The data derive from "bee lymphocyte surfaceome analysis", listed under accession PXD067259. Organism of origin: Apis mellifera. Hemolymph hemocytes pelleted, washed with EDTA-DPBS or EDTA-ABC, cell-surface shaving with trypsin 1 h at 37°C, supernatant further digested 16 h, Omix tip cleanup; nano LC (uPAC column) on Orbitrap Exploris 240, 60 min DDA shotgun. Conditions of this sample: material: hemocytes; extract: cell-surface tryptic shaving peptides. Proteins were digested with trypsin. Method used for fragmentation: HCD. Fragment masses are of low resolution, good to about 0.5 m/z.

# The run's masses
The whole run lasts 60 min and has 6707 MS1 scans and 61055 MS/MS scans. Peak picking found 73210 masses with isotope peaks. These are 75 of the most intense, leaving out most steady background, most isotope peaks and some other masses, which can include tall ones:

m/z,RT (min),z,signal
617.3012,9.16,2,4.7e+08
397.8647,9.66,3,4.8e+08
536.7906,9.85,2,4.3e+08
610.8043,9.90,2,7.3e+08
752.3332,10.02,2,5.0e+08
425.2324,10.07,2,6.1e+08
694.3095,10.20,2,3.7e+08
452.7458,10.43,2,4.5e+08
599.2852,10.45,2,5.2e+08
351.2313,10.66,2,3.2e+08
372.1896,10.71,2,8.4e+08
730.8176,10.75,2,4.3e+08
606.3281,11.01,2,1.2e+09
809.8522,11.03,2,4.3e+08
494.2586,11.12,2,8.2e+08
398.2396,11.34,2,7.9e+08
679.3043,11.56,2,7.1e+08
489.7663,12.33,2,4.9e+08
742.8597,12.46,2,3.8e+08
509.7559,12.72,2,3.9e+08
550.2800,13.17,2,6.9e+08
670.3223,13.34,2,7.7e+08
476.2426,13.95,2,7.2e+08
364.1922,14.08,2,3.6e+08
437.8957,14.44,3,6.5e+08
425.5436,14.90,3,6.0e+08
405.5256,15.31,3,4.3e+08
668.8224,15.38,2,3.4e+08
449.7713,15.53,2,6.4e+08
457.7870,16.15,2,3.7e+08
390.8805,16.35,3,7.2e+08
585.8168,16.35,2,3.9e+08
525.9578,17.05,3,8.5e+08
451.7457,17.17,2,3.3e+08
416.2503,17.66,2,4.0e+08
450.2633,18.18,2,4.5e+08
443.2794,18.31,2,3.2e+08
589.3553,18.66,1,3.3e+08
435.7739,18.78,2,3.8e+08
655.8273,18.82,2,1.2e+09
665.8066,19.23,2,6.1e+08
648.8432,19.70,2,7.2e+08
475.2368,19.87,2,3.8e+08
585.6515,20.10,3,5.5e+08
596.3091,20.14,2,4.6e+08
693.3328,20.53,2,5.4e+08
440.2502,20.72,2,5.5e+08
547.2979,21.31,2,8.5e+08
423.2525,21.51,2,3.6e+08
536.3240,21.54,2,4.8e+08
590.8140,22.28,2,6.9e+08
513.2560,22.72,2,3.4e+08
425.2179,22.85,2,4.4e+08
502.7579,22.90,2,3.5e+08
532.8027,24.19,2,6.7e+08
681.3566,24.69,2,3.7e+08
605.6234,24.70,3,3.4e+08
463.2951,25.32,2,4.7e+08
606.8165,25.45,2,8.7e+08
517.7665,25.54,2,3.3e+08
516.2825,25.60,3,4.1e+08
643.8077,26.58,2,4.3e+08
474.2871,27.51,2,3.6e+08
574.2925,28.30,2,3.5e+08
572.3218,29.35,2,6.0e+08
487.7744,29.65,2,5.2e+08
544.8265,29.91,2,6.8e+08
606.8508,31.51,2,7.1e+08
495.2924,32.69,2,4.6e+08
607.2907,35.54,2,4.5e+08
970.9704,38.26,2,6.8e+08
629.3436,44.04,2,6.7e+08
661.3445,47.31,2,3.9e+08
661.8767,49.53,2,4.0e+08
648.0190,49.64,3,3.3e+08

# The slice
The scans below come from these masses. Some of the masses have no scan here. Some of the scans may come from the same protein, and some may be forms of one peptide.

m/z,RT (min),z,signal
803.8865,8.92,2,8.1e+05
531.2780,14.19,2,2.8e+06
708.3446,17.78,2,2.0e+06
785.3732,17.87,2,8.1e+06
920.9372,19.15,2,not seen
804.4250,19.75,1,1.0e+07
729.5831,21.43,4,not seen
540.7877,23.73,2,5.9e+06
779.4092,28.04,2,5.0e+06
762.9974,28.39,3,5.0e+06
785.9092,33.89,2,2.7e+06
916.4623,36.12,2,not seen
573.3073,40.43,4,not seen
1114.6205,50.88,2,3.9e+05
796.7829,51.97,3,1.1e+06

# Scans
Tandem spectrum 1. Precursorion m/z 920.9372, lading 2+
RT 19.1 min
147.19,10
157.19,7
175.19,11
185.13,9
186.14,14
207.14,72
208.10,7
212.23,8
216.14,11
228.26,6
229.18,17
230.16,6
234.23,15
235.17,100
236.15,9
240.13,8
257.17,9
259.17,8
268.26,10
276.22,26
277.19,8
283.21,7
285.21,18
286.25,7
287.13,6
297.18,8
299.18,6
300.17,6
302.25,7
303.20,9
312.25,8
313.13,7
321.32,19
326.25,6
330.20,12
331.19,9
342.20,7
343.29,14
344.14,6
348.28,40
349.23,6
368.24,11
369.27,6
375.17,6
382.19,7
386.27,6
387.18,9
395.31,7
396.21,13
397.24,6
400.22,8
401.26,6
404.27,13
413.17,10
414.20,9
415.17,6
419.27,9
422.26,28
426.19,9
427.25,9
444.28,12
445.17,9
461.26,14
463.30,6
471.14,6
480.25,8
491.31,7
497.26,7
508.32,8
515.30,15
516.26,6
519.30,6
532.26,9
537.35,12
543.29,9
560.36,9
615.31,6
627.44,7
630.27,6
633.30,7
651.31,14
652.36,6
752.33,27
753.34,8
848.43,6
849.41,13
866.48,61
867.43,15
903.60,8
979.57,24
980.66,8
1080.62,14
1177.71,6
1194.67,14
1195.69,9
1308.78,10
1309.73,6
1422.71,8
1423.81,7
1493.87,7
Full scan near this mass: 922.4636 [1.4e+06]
Ion assignments: 235.17: b2; 207.14: a2; 866.48: y8; 348.28: b3; 422.26: y4; 752.33: y7; 979.57: y9; 321.32: y3; 867.43: y8 M+1; 515.30: b5-18; 234.23: y2; 1080.62: y10; 651.31: y6; 1194.67: y11; 849.41: y8-17; 404.27: y4-18; 537.35: y5; 330.20: b3-18; 216.14: y2-18; 1308.78: y12; 147.19: y1; 419.27: b4; 303.20: y3-18; 1195.69: y11 M+1; 1422.71: y13; 753.34: y7 M+1; 980.66: y9 M+1; 1493.87: y14; 1423.81: y13 M+1; 633.30: y6-18; 1177.71: y11-17; 519.30: y5-18; 652.36: y6 M+1; 848.43: y8-18; 630.27: b6-17; 1309.73: y12 M+1
Possible peptides:
* SFLANNNTINTNDTSSK, probability 0.99
Source protein: Nuclear pore complex protein Nup50 isoform X1 (LOC410864, A0A7M7GVT8)

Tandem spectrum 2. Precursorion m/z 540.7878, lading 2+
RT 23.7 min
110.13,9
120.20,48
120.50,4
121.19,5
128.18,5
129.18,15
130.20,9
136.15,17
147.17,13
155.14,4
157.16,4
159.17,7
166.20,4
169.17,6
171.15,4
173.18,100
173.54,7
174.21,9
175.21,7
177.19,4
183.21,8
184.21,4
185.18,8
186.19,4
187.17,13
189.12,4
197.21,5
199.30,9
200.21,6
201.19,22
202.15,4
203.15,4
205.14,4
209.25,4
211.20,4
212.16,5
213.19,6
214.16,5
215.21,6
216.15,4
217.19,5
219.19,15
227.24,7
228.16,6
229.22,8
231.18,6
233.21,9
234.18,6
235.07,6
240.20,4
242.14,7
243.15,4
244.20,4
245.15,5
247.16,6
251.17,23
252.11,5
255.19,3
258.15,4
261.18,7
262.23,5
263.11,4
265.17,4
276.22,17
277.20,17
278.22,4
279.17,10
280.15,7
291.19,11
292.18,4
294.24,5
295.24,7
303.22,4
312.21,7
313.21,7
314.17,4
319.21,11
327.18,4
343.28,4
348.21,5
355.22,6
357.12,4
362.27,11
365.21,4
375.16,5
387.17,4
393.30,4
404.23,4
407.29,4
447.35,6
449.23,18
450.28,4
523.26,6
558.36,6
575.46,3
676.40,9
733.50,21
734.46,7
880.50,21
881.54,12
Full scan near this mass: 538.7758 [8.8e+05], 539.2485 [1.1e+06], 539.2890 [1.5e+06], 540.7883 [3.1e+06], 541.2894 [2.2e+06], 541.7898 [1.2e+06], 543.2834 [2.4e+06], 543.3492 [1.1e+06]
Ion assignments: 173.18: a2; 120.20: imm F; 201.19: b2; 880.50: y9; 733.50: y8; 449.23: y5; 129.18: y1-18; 147.17: y1; 881.54: y9 M+1; 362.27: y4; 291.19: y3; 676.40: y7; 183.21: b2-18; 734.46: y8 M+1; 234.18: y2; 348.21: b3; 217.19: y2-17; 450.28: y5 M+1; 387.17: b4-18
Possible peptides:
* SIFGNISAGSK, probability 0.99
Source protein: Nuclear pore complex protein Nup50 isoform X1 (LOC410864, A0A7M7GVT8)

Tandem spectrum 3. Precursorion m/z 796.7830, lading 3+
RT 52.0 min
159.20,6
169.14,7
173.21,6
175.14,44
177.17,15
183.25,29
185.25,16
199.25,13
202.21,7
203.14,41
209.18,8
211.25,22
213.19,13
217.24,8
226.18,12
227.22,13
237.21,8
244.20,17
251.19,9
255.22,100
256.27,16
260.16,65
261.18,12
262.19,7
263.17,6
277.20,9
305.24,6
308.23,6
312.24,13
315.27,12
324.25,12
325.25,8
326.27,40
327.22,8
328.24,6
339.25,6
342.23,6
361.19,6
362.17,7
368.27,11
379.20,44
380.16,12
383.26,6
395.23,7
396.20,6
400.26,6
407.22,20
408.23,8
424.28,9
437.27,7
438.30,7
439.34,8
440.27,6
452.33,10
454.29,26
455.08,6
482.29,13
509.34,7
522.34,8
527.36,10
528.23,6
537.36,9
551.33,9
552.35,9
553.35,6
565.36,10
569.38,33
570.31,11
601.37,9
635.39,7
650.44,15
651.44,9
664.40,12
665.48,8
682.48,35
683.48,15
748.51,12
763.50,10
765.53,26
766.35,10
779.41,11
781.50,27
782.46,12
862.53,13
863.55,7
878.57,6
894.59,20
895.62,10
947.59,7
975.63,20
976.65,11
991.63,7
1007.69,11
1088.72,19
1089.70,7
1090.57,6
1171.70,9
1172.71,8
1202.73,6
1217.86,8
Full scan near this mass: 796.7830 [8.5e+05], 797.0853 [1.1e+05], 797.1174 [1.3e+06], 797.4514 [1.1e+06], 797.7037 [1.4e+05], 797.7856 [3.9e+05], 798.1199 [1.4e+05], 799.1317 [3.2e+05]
Ion assignments: none
Possible peptides: not identified

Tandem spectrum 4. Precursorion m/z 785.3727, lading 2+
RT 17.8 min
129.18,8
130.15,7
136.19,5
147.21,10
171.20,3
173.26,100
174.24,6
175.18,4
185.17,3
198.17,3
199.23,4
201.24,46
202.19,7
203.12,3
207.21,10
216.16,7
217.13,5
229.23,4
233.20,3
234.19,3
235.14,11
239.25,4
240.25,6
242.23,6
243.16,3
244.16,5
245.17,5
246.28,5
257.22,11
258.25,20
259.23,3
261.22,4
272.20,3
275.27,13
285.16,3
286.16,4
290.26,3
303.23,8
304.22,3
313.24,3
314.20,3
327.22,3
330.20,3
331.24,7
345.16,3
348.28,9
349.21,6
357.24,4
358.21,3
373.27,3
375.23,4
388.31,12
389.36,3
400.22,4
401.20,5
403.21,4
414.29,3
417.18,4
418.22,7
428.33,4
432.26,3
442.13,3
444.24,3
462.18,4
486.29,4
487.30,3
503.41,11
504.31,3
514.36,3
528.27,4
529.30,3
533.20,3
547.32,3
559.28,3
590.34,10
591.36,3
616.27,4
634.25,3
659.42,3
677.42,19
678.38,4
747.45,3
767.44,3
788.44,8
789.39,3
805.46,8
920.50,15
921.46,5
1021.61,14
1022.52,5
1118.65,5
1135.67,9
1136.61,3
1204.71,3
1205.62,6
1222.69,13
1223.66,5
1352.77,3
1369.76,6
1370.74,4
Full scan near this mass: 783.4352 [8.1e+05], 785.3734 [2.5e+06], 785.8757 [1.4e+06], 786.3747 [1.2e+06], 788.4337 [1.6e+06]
Ion assignments: 173.26: a2; 201.24: b2; 258.25: y2-17; 677.42: y6; 920.50: y8; 1021.61: y9; 275.27: y2; 1222.69: y11; 388.31: y3; 257.22: y2-18; 503.41: y4; 590.34: y5; 147.21: y1; 348.28: b3; 1135.67: y10; 788.44: y7-17; 805.46: y7; 129.18: y1-18; 1369.76: y12; 1205.62: y11-17; 1223.66: y11 M+1; 921.46: y8 M+1; 1022.52: y9 M+1; 1118.65: y10-17; 678.38: y6 M+1; 1370.74: y12 M+1; 659.42: y6-18; 504.31: y4 M+1; 330.20: b3-18; 789.39: y7-17 M+1; 591.36: y5 M+1; 389.36: y3 M+1; 1352.77: y12-17; 1204.71: y11-18; 1136.61: y10 M+1; 747.45: b7-18
Possible peptides:
* SIFSNTDQSSDIQK, probability 0.99
Source protein: Nuclear pore complex protein Nup50 isoform X1 (LOC410864, A0A7M7GVT8)

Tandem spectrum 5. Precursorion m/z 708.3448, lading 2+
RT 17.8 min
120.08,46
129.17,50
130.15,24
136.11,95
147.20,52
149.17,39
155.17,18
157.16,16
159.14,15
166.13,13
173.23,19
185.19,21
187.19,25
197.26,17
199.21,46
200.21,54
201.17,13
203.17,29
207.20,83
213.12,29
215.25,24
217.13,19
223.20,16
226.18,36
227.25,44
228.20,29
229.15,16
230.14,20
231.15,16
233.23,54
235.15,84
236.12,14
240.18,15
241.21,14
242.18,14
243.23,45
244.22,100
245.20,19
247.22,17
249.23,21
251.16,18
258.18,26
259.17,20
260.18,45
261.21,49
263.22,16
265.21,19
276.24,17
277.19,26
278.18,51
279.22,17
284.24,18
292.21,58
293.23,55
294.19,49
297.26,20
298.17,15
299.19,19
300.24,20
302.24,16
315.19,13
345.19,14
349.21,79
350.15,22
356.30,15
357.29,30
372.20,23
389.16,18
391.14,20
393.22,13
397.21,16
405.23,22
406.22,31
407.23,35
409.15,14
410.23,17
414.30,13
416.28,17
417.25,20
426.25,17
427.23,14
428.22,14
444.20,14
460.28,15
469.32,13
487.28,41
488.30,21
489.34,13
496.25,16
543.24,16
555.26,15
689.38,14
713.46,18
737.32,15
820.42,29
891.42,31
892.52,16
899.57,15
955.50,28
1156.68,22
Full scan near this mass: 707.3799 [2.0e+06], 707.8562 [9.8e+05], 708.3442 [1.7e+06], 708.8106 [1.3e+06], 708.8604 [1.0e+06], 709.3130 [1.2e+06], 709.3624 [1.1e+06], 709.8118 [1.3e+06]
Ion assignments: 244.22: y2; 147.20: y1; 129.17: y1-18; 243.23: b2-17; 260.18: b2; 226.18: y2-18; 357.29: y3; 372.20: b3-17; 1156.68: y10; 389.16: b3; 713.46: y6; 899.57: y8
Possible peptides:
* MQEQGEIQDIPK, probability 0.90
Source protein: Uncharacterized protein LOC411955 isoform X1 (411955, A0A7M7GSU8)

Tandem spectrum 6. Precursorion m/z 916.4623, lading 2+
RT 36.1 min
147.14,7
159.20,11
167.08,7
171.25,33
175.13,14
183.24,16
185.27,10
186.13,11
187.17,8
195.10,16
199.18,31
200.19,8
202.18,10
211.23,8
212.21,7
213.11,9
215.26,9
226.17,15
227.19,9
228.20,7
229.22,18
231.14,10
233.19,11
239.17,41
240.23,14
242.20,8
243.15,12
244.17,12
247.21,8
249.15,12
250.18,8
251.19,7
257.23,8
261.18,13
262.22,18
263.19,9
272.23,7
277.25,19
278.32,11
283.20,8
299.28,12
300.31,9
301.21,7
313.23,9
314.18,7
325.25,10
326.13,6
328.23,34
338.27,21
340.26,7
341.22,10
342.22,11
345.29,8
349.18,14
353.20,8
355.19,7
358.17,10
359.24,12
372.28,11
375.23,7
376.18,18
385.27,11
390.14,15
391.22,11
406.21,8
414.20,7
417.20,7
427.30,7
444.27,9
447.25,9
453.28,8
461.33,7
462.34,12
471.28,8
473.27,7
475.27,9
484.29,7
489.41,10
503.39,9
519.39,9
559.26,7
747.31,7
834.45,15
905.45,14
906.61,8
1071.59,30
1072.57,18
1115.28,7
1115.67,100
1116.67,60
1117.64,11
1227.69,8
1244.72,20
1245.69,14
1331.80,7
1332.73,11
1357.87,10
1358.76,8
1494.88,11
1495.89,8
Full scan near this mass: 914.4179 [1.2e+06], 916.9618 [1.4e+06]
Ion assignments: 1115.67: y11; 1116.67: y11 M+1; 328.23: b3; 171.25: a2; 199.18: b2; 1244.72: y12; 262.22: y2; 834.45: y8; 905.45: y9; 175.13: y1; 1245.69: y12 M+1; 462.34: y4; 391.22: y3; 447.25: a4; 475.27: b4; 444.27: y4-18 or y9-18(2+); 906.61: y9 M+1; 453.28: y9(2+); 559.26: y5-17; 747.31: y7
Possible peptides:
* VVEFLEPIASGNNAESR, probability 0.99
Source protein: Uncharacterized protein LOC411955 isoform X1 (411955, A0A7M7GSU8)

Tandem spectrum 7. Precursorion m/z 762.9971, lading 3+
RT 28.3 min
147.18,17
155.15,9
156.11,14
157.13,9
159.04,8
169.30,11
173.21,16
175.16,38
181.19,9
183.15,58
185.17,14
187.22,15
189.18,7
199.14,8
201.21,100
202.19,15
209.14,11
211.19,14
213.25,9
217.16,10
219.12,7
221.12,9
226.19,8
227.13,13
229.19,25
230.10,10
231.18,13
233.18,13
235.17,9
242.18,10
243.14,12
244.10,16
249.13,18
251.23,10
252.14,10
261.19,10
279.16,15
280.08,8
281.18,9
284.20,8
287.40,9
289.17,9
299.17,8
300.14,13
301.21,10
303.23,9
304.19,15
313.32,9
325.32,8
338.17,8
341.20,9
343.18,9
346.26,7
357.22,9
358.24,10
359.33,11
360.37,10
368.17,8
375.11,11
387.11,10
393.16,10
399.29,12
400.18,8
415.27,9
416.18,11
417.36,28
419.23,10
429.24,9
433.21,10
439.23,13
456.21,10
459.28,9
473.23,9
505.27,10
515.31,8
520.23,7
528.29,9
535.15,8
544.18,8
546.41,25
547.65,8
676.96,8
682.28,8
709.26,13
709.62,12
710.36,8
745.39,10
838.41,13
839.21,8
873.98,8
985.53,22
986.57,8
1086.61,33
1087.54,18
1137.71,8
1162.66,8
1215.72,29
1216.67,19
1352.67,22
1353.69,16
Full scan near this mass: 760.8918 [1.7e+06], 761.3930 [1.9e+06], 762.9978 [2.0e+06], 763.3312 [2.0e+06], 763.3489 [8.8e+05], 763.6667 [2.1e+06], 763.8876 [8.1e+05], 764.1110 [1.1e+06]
Ion assignments: 201.21: a2; 175.16: y1; 1086.61: y8; 1215.72: y9; 417.36: y3; 229.19: b2; 546.41: y4; 1352.67: y10; 985.53: y7; 1216.67: y9 M+1; 1087.54: y8 M+1; 1353.69: y10 M+1; 304.19: y2; 211.19: b2-18; 838.41: y6; 399.29: y3-18; 839.21: y6 M+1; 986.57: y7 M+1; 676.96: y10(2+)
Possible peptides:
* EVYDNENAHETFEYELER, probability 0.99
Source protein: Transmembrane protein 11, mitochondrial (408748, A0A7M7GRK9)

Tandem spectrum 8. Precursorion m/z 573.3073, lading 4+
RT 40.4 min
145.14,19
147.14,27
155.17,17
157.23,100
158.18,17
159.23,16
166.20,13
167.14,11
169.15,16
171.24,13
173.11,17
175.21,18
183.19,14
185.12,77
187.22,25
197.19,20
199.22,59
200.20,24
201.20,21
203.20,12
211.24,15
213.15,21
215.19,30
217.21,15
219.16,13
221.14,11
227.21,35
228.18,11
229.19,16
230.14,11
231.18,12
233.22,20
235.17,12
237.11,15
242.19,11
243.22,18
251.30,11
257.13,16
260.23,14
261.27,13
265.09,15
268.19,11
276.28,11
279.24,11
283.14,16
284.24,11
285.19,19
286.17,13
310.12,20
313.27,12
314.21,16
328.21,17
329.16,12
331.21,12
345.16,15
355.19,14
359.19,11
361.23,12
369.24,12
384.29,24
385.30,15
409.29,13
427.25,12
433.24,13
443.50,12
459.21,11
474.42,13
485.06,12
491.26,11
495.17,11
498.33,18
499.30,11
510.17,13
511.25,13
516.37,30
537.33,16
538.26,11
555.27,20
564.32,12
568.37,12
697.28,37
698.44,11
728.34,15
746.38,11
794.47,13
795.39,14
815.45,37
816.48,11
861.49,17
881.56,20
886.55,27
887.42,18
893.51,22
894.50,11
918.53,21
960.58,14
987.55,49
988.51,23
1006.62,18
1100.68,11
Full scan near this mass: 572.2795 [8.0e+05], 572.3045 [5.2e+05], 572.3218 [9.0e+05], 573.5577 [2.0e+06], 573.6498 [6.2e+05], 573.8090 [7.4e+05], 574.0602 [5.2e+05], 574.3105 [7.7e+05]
Ion assignments: 157.23: a2; 185.12: b2; 987.55: y9; 815.45: y7; 886.55: y8; 147.14: y1; 988.51: y9 M+1; 881.56: b8; 243.22: y2-17; 887.42: y8 M+1; 498.33: y4; 728.34: y6; 960.58: b9-18; 260.23: y2; 361.23: y3; 568.37: b5; 1100.68: y10; 816.48: y7 M+1
Possible peptides:
* ALVFHPTDPVLITASDDHTLK, probability 0.99
Source protein: Striatin-3 isoform X1 (550685, A0A7M7RA71)

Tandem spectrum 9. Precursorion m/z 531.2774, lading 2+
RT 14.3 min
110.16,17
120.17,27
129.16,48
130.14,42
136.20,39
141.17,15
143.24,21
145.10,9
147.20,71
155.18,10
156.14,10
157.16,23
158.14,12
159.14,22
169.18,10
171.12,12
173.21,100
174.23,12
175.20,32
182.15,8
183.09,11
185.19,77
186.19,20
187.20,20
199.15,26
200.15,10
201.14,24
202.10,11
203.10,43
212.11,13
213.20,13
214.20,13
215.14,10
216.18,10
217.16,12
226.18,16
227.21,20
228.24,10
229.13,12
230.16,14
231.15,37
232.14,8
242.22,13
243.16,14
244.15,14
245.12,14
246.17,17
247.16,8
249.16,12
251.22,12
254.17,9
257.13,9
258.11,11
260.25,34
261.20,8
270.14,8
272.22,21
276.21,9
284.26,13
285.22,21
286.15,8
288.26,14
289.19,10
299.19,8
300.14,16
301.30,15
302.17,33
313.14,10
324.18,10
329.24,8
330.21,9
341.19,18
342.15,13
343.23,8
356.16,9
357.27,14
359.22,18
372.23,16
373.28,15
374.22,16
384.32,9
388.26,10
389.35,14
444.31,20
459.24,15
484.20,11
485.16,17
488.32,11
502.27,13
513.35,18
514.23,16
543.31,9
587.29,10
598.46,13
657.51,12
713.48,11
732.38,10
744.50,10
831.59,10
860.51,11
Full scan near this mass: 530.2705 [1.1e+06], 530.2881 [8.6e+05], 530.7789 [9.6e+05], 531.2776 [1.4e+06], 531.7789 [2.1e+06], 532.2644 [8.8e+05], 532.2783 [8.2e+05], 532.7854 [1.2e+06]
Ion assignments: 147.20: y1; 129.16: y1-18; 203.10: a2; 231.15: b2; 260.25: y2; 444.31: y4; 300.14: b3-18; 242.22: y2-18; 657.51: y6; 831.59: y8; 744.50: y7; 543.31: y5
Possible peptides:
* DDSSNVAIIK, probability 0.99
Source protein: Transmembrane protein 11, mitochondrial (408748, A0A7M7GRK9)

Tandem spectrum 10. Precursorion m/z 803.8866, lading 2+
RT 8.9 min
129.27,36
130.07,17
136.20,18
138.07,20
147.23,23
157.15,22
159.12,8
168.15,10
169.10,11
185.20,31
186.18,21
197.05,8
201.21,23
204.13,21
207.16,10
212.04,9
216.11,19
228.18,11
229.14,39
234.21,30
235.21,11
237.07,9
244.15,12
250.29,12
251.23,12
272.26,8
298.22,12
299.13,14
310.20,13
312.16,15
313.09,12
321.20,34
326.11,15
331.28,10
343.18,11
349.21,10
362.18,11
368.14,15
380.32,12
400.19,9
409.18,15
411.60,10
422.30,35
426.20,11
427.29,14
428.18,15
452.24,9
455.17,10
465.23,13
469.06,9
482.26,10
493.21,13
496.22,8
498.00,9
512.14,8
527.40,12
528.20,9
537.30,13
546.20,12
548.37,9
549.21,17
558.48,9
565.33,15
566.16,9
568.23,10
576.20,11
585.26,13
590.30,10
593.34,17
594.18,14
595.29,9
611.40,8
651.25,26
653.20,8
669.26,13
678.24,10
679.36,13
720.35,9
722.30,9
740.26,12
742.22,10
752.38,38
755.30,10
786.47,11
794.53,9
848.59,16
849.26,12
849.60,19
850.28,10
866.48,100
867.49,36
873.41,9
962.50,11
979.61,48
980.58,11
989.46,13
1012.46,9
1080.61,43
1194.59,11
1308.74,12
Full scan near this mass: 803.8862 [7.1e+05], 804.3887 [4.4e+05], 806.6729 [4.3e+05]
Against scan 1, this peptide measures about 234.10 Da lighter. Shared peaks include scan 1's y5, y6, y7, y8, y9, y10, y11 and y12. Shifted by that mass: scan 1's b4 to 185.20 (b2 here).
Ion assignments: 866.48: y8; 979.61: y9; 1080.61: y10; 752.38: y7; 129.27: y1-18; 867.49: y8 M+1; 422.30: y4; 321.20: y3; 185.20: b2; 234.21: y2; 651.25: y6; 147.23: y1; 157.15: a2; 299.13: b3; 537.30: y5; 1308.74: y12; 527.40: b5; 980.58: y9 M+1; 962.50: y9-17; 1194.59: y11; 611.40: b6-17
Possible peptides:
* LANNNTINTNDTSSK, probability 0.99
Source protein: Nuclear pore complex protein Nup50 isoform X1 (LOC410864, A0A7M7GVT8)

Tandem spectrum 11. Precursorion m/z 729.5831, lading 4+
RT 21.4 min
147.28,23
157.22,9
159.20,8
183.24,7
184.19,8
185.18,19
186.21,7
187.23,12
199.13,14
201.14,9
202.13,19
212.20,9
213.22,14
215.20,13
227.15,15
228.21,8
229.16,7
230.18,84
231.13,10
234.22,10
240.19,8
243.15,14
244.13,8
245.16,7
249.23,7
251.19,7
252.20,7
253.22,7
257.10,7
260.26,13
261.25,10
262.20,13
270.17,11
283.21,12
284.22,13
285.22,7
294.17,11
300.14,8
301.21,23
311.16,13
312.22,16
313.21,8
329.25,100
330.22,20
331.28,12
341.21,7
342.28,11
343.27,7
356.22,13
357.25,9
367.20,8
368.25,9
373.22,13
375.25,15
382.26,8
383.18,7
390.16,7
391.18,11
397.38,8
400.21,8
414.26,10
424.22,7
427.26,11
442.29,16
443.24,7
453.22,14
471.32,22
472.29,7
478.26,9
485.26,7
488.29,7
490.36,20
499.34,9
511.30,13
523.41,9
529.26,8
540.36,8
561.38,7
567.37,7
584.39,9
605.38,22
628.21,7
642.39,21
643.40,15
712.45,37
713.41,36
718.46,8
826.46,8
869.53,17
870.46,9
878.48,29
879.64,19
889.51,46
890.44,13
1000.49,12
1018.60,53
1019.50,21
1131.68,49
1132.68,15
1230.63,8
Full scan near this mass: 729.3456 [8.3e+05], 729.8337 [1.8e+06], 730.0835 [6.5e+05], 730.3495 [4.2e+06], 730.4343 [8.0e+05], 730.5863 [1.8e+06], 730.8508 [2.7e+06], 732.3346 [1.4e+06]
Ion assignments: 712.45: b18(3+); 878.48: y8; 147.28: y1; 642.39: b6; 879.64: y8 M+1; 869.53: b8; 294.17: y2; 499.34: a5 or y13(3+); 523.41: y5; 870.46: b8 M+1; 159.20: imm W; 826.46: b14(2+)
Possible peptides:
* RPATTDLNHDNWDDEEKPEEAGTFK, probability 0.99
Source protein: Nuclear pore complex protein Nup50 isoform X1 (LOC410864, A0A7M7GVT8)

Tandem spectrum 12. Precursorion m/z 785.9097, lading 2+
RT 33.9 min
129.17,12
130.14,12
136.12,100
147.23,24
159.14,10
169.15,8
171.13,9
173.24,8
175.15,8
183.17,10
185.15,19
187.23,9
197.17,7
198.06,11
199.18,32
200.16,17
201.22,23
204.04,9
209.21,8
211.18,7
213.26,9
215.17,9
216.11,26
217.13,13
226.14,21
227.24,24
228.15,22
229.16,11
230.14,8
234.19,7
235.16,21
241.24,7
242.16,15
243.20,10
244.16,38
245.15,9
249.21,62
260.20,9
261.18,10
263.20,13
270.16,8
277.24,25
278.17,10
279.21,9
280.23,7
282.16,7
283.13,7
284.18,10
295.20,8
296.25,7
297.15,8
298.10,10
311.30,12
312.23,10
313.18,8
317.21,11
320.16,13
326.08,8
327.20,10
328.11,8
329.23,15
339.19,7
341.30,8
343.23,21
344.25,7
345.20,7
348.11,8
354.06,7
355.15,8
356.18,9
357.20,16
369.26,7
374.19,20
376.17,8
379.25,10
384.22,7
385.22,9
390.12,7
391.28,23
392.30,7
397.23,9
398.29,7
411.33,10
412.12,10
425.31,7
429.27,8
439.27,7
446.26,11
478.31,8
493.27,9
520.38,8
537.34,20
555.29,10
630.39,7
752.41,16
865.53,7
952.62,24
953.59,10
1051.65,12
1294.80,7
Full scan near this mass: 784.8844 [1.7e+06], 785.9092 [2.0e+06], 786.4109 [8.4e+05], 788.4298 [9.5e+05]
Ion assignments: 249.21: a2; 277.24: b2; 147.23: y1; 952.62: y8; 391.28: b3; 537.34: y4; 374.19: b3-17 or y3; 752.41: y6; 242.16: y2-18; 1051.65: y9; 130.14: y1-17; 129.17: y1-18; 953.59: y8 M+1; 260.20: y2; 392.30: b3 M+1; 865.53: y7
Possible peptides:
* YLNEVSLSQYNLK, probability 0.99
Source protein: Small ribosomal subunit protein mS29 (410856, A0A7M7GVS9)

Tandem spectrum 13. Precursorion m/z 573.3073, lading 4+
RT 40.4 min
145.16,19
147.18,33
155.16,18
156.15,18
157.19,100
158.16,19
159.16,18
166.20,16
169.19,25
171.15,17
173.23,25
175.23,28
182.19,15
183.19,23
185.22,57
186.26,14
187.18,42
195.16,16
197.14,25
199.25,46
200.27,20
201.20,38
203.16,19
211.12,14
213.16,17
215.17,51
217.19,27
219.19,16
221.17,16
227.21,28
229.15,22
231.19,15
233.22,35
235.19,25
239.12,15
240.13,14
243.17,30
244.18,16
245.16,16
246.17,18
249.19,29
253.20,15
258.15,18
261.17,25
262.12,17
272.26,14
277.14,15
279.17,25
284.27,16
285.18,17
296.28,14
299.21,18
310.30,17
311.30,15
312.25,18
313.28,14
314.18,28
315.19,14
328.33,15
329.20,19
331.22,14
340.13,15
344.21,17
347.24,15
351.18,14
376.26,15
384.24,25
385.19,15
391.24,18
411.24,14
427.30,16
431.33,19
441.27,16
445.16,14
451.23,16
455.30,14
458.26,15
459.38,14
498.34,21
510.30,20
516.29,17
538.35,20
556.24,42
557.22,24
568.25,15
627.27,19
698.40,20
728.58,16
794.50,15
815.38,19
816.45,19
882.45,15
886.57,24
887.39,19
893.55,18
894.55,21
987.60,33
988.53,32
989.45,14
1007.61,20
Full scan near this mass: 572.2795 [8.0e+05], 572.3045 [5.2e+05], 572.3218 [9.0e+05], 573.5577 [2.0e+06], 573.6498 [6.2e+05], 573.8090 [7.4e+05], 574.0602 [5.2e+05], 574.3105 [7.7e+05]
The same precursor as scan 8 and at about the same time. Shared peaks include scan 8's b2, b5, y1, y4, y6, y7, y8 and y9.
Ion assignments: 157.19: a2; 185.22: b2; 147.18: y1; 987.60: y9; 886.57: y8; 498.34: y4; 431.33: b4; 815.38: y7; 284.27: b3; 728.58: y6; 568.25: b5
Possible peptides:
* ALVFHPTDPVLITASDDHTLK, probability 0.95
Source protein: Striatin-3 isoform X1 (550685, A0A7M7RA71)

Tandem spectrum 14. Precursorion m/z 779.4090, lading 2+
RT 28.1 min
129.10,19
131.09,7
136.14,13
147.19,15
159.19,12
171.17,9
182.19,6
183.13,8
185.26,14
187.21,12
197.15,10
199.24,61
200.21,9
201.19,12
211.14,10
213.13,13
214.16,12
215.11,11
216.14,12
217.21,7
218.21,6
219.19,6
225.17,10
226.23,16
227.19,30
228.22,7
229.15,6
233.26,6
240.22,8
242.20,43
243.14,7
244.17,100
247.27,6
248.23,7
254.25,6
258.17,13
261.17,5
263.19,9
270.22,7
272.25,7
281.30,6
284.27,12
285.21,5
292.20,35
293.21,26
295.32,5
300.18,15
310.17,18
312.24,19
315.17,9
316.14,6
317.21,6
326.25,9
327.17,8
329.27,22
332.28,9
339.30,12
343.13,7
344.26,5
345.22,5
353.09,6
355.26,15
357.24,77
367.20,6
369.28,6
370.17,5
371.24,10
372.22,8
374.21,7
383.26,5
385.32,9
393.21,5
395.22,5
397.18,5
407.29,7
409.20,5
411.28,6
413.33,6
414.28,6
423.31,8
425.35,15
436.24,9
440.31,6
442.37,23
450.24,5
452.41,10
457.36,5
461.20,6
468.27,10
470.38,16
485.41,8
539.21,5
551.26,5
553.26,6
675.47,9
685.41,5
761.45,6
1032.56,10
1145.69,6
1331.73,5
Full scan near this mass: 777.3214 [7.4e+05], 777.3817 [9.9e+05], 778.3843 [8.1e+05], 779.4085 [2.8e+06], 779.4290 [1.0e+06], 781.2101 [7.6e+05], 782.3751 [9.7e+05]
Ion assignments: 199.24: a2; 227.19: b2; 129.10: y1-18; 147.19: y1; 284.27: b3; 201.19: y2-17; 1032.56: y9; 385.32: a4; 332.28: y3; 315.17: y3-17; 413.33: b4; 461.20: y4; 1145.69: y10; 1331.73: y12; 395.22: b4-18; 685.41: y6-17
Possible peptides:
* LLGEISENQLENAK, probability 0.90
Source protein: Uncharacterized protein LOC411955 isoform X1 (411955, A0A7M7GSU8)

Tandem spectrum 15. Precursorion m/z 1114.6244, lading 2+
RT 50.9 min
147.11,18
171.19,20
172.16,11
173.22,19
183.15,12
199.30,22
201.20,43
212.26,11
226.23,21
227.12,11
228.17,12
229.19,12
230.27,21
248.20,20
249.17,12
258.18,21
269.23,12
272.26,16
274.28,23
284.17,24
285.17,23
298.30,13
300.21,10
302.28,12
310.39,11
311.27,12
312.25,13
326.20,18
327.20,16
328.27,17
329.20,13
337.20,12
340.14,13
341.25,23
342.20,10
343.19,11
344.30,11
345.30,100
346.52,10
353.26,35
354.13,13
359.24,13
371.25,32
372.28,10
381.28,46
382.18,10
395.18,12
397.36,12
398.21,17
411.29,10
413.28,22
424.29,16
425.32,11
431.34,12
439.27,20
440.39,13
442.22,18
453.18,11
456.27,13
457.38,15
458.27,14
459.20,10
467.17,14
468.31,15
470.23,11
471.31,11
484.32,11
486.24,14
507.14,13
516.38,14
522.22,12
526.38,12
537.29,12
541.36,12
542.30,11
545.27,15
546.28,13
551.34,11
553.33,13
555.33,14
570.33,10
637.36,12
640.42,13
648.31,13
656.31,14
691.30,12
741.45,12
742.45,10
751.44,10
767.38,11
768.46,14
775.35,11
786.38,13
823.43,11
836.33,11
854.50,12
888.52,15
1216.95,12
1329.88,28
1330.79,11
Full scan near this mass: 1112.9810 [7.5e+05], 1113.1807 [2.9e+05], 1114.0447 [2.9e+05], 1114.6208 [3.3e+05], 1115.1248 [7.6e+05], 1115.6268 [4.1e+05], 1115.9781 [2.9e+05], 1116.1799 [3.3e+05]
Ion assignments: 345.30: y3; 201.20: b2; 371.25: b4-18; 1329.88: y12; 284.17: b3-18; 274.28: a3; 230.27: y2-18; 248.20: y2; 173.22: a2; 147.11: y1; 328.27: y3-17; 888.52: y8; 545.27: y5; 768.46: b8-18; 656.31: b7-17; 786.38: b8; 302.28: b3; 541.36: b6-18; 183.15: b2-18; 775.35: y7; 1330.79: y12 M+1; 484.32: b5-18; 372.28: b4-18 M+1
Possible peptides:
* AETSLGNLLLNTLLTESIPTK, probability 0.99
Source protein: Nuclear pore complex protein Nup50 isoform X1 (LOC410864, A0A7M7GVT8)

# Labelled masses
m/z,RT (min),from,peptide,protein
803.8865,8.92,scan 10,LANNNTINTNDTSSK,Nuclear pore complex protein Nup50 isoform X1 (A0A7M7GVT8)
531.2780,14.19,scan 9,DDSSNVAIIK,"Transmembrane protein 11, mitochondrial (A0A7M7GRK9)"
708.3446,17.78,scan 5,MQEQGEIQDIPK,Uncharacterized protein LOC411955 isoform X1 (A0A7M7GSU8)
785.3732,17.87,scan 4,SIFSNTDQSSDIQK,Nuclear pore complex protein Nup50 isoform X1 (A0A7M7GVT8)
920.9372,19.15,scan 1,SFLANNNTINTNDTSSK,Nuclear pore complex protein Nup50 isoform X1 (A0A7M7GVT8)
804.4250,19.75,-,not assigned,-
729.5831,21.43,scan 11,RPATTDLNHDNWDDEEKPEEAGTFK,Nuclear pore complex protein Nup50 isoform X1 (A0A7M7GVT8)
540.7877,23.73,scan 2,SIFGNISAGSK,Nuclear pore complex protein Nup50 isoform X1 (A0A7M7GVT8)
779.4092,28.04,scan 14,LLGEISENQLENAK,Uncharacterized protein LOC411955 isoform X1 (A0A7M7GSU8)
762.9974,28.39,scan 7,EVYDNENAHETFEYELER,"Transmembrane protein 11, mitochondrial (A0A7M7GRK9)"
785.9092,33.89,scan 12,YLNEVSLSQYNLK,Small ribosomal subunit protein mS29 (A0A7M7GVS9)
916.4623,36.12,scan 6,VVEFLEPIASGNNAESR,Uncharacterized protein LOC411955 isoform X1 (A0A7M7GSU8)
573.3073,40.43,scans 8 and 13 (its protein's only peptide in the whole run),ALVFHPTDPVLITASDDHTLK,Striatin-3 isoform X1 (A0A7M7RA71) (rests on one peptide)
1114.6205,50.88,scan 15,AETSLGNLLLNTLLTESIPTK,Nuclear pore complex protein Nup50 isoform X1 (A0A7M7GVT8)
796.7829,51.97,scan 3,not assigned,-

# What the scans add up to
- Scans 1, 2, 4, 10, 11 and 15: 6 peptides of Nuclear pore complex protein Nup50 isoform X1 (LOC410864, A0A7M7GVT8). These scans cover residues 9-33, 81-97, 252-262, 277-290 and 465-485 of its 531 residues.
- Scans 5, 6 and 14: 3 peptides of Uncharacterized protein LOC411955 isoform X1 (411955, A0A7M7GSU8). These scans cover residues 96-107, 506-522 and 1126-1139 of its 1420 residues.
- Scans 7 and 9: 2 peptides of Transmembrane protein 11, mitochondrial (408748, A0A7M7GRK9). These scans cover residues 9-36 of its 175 residues.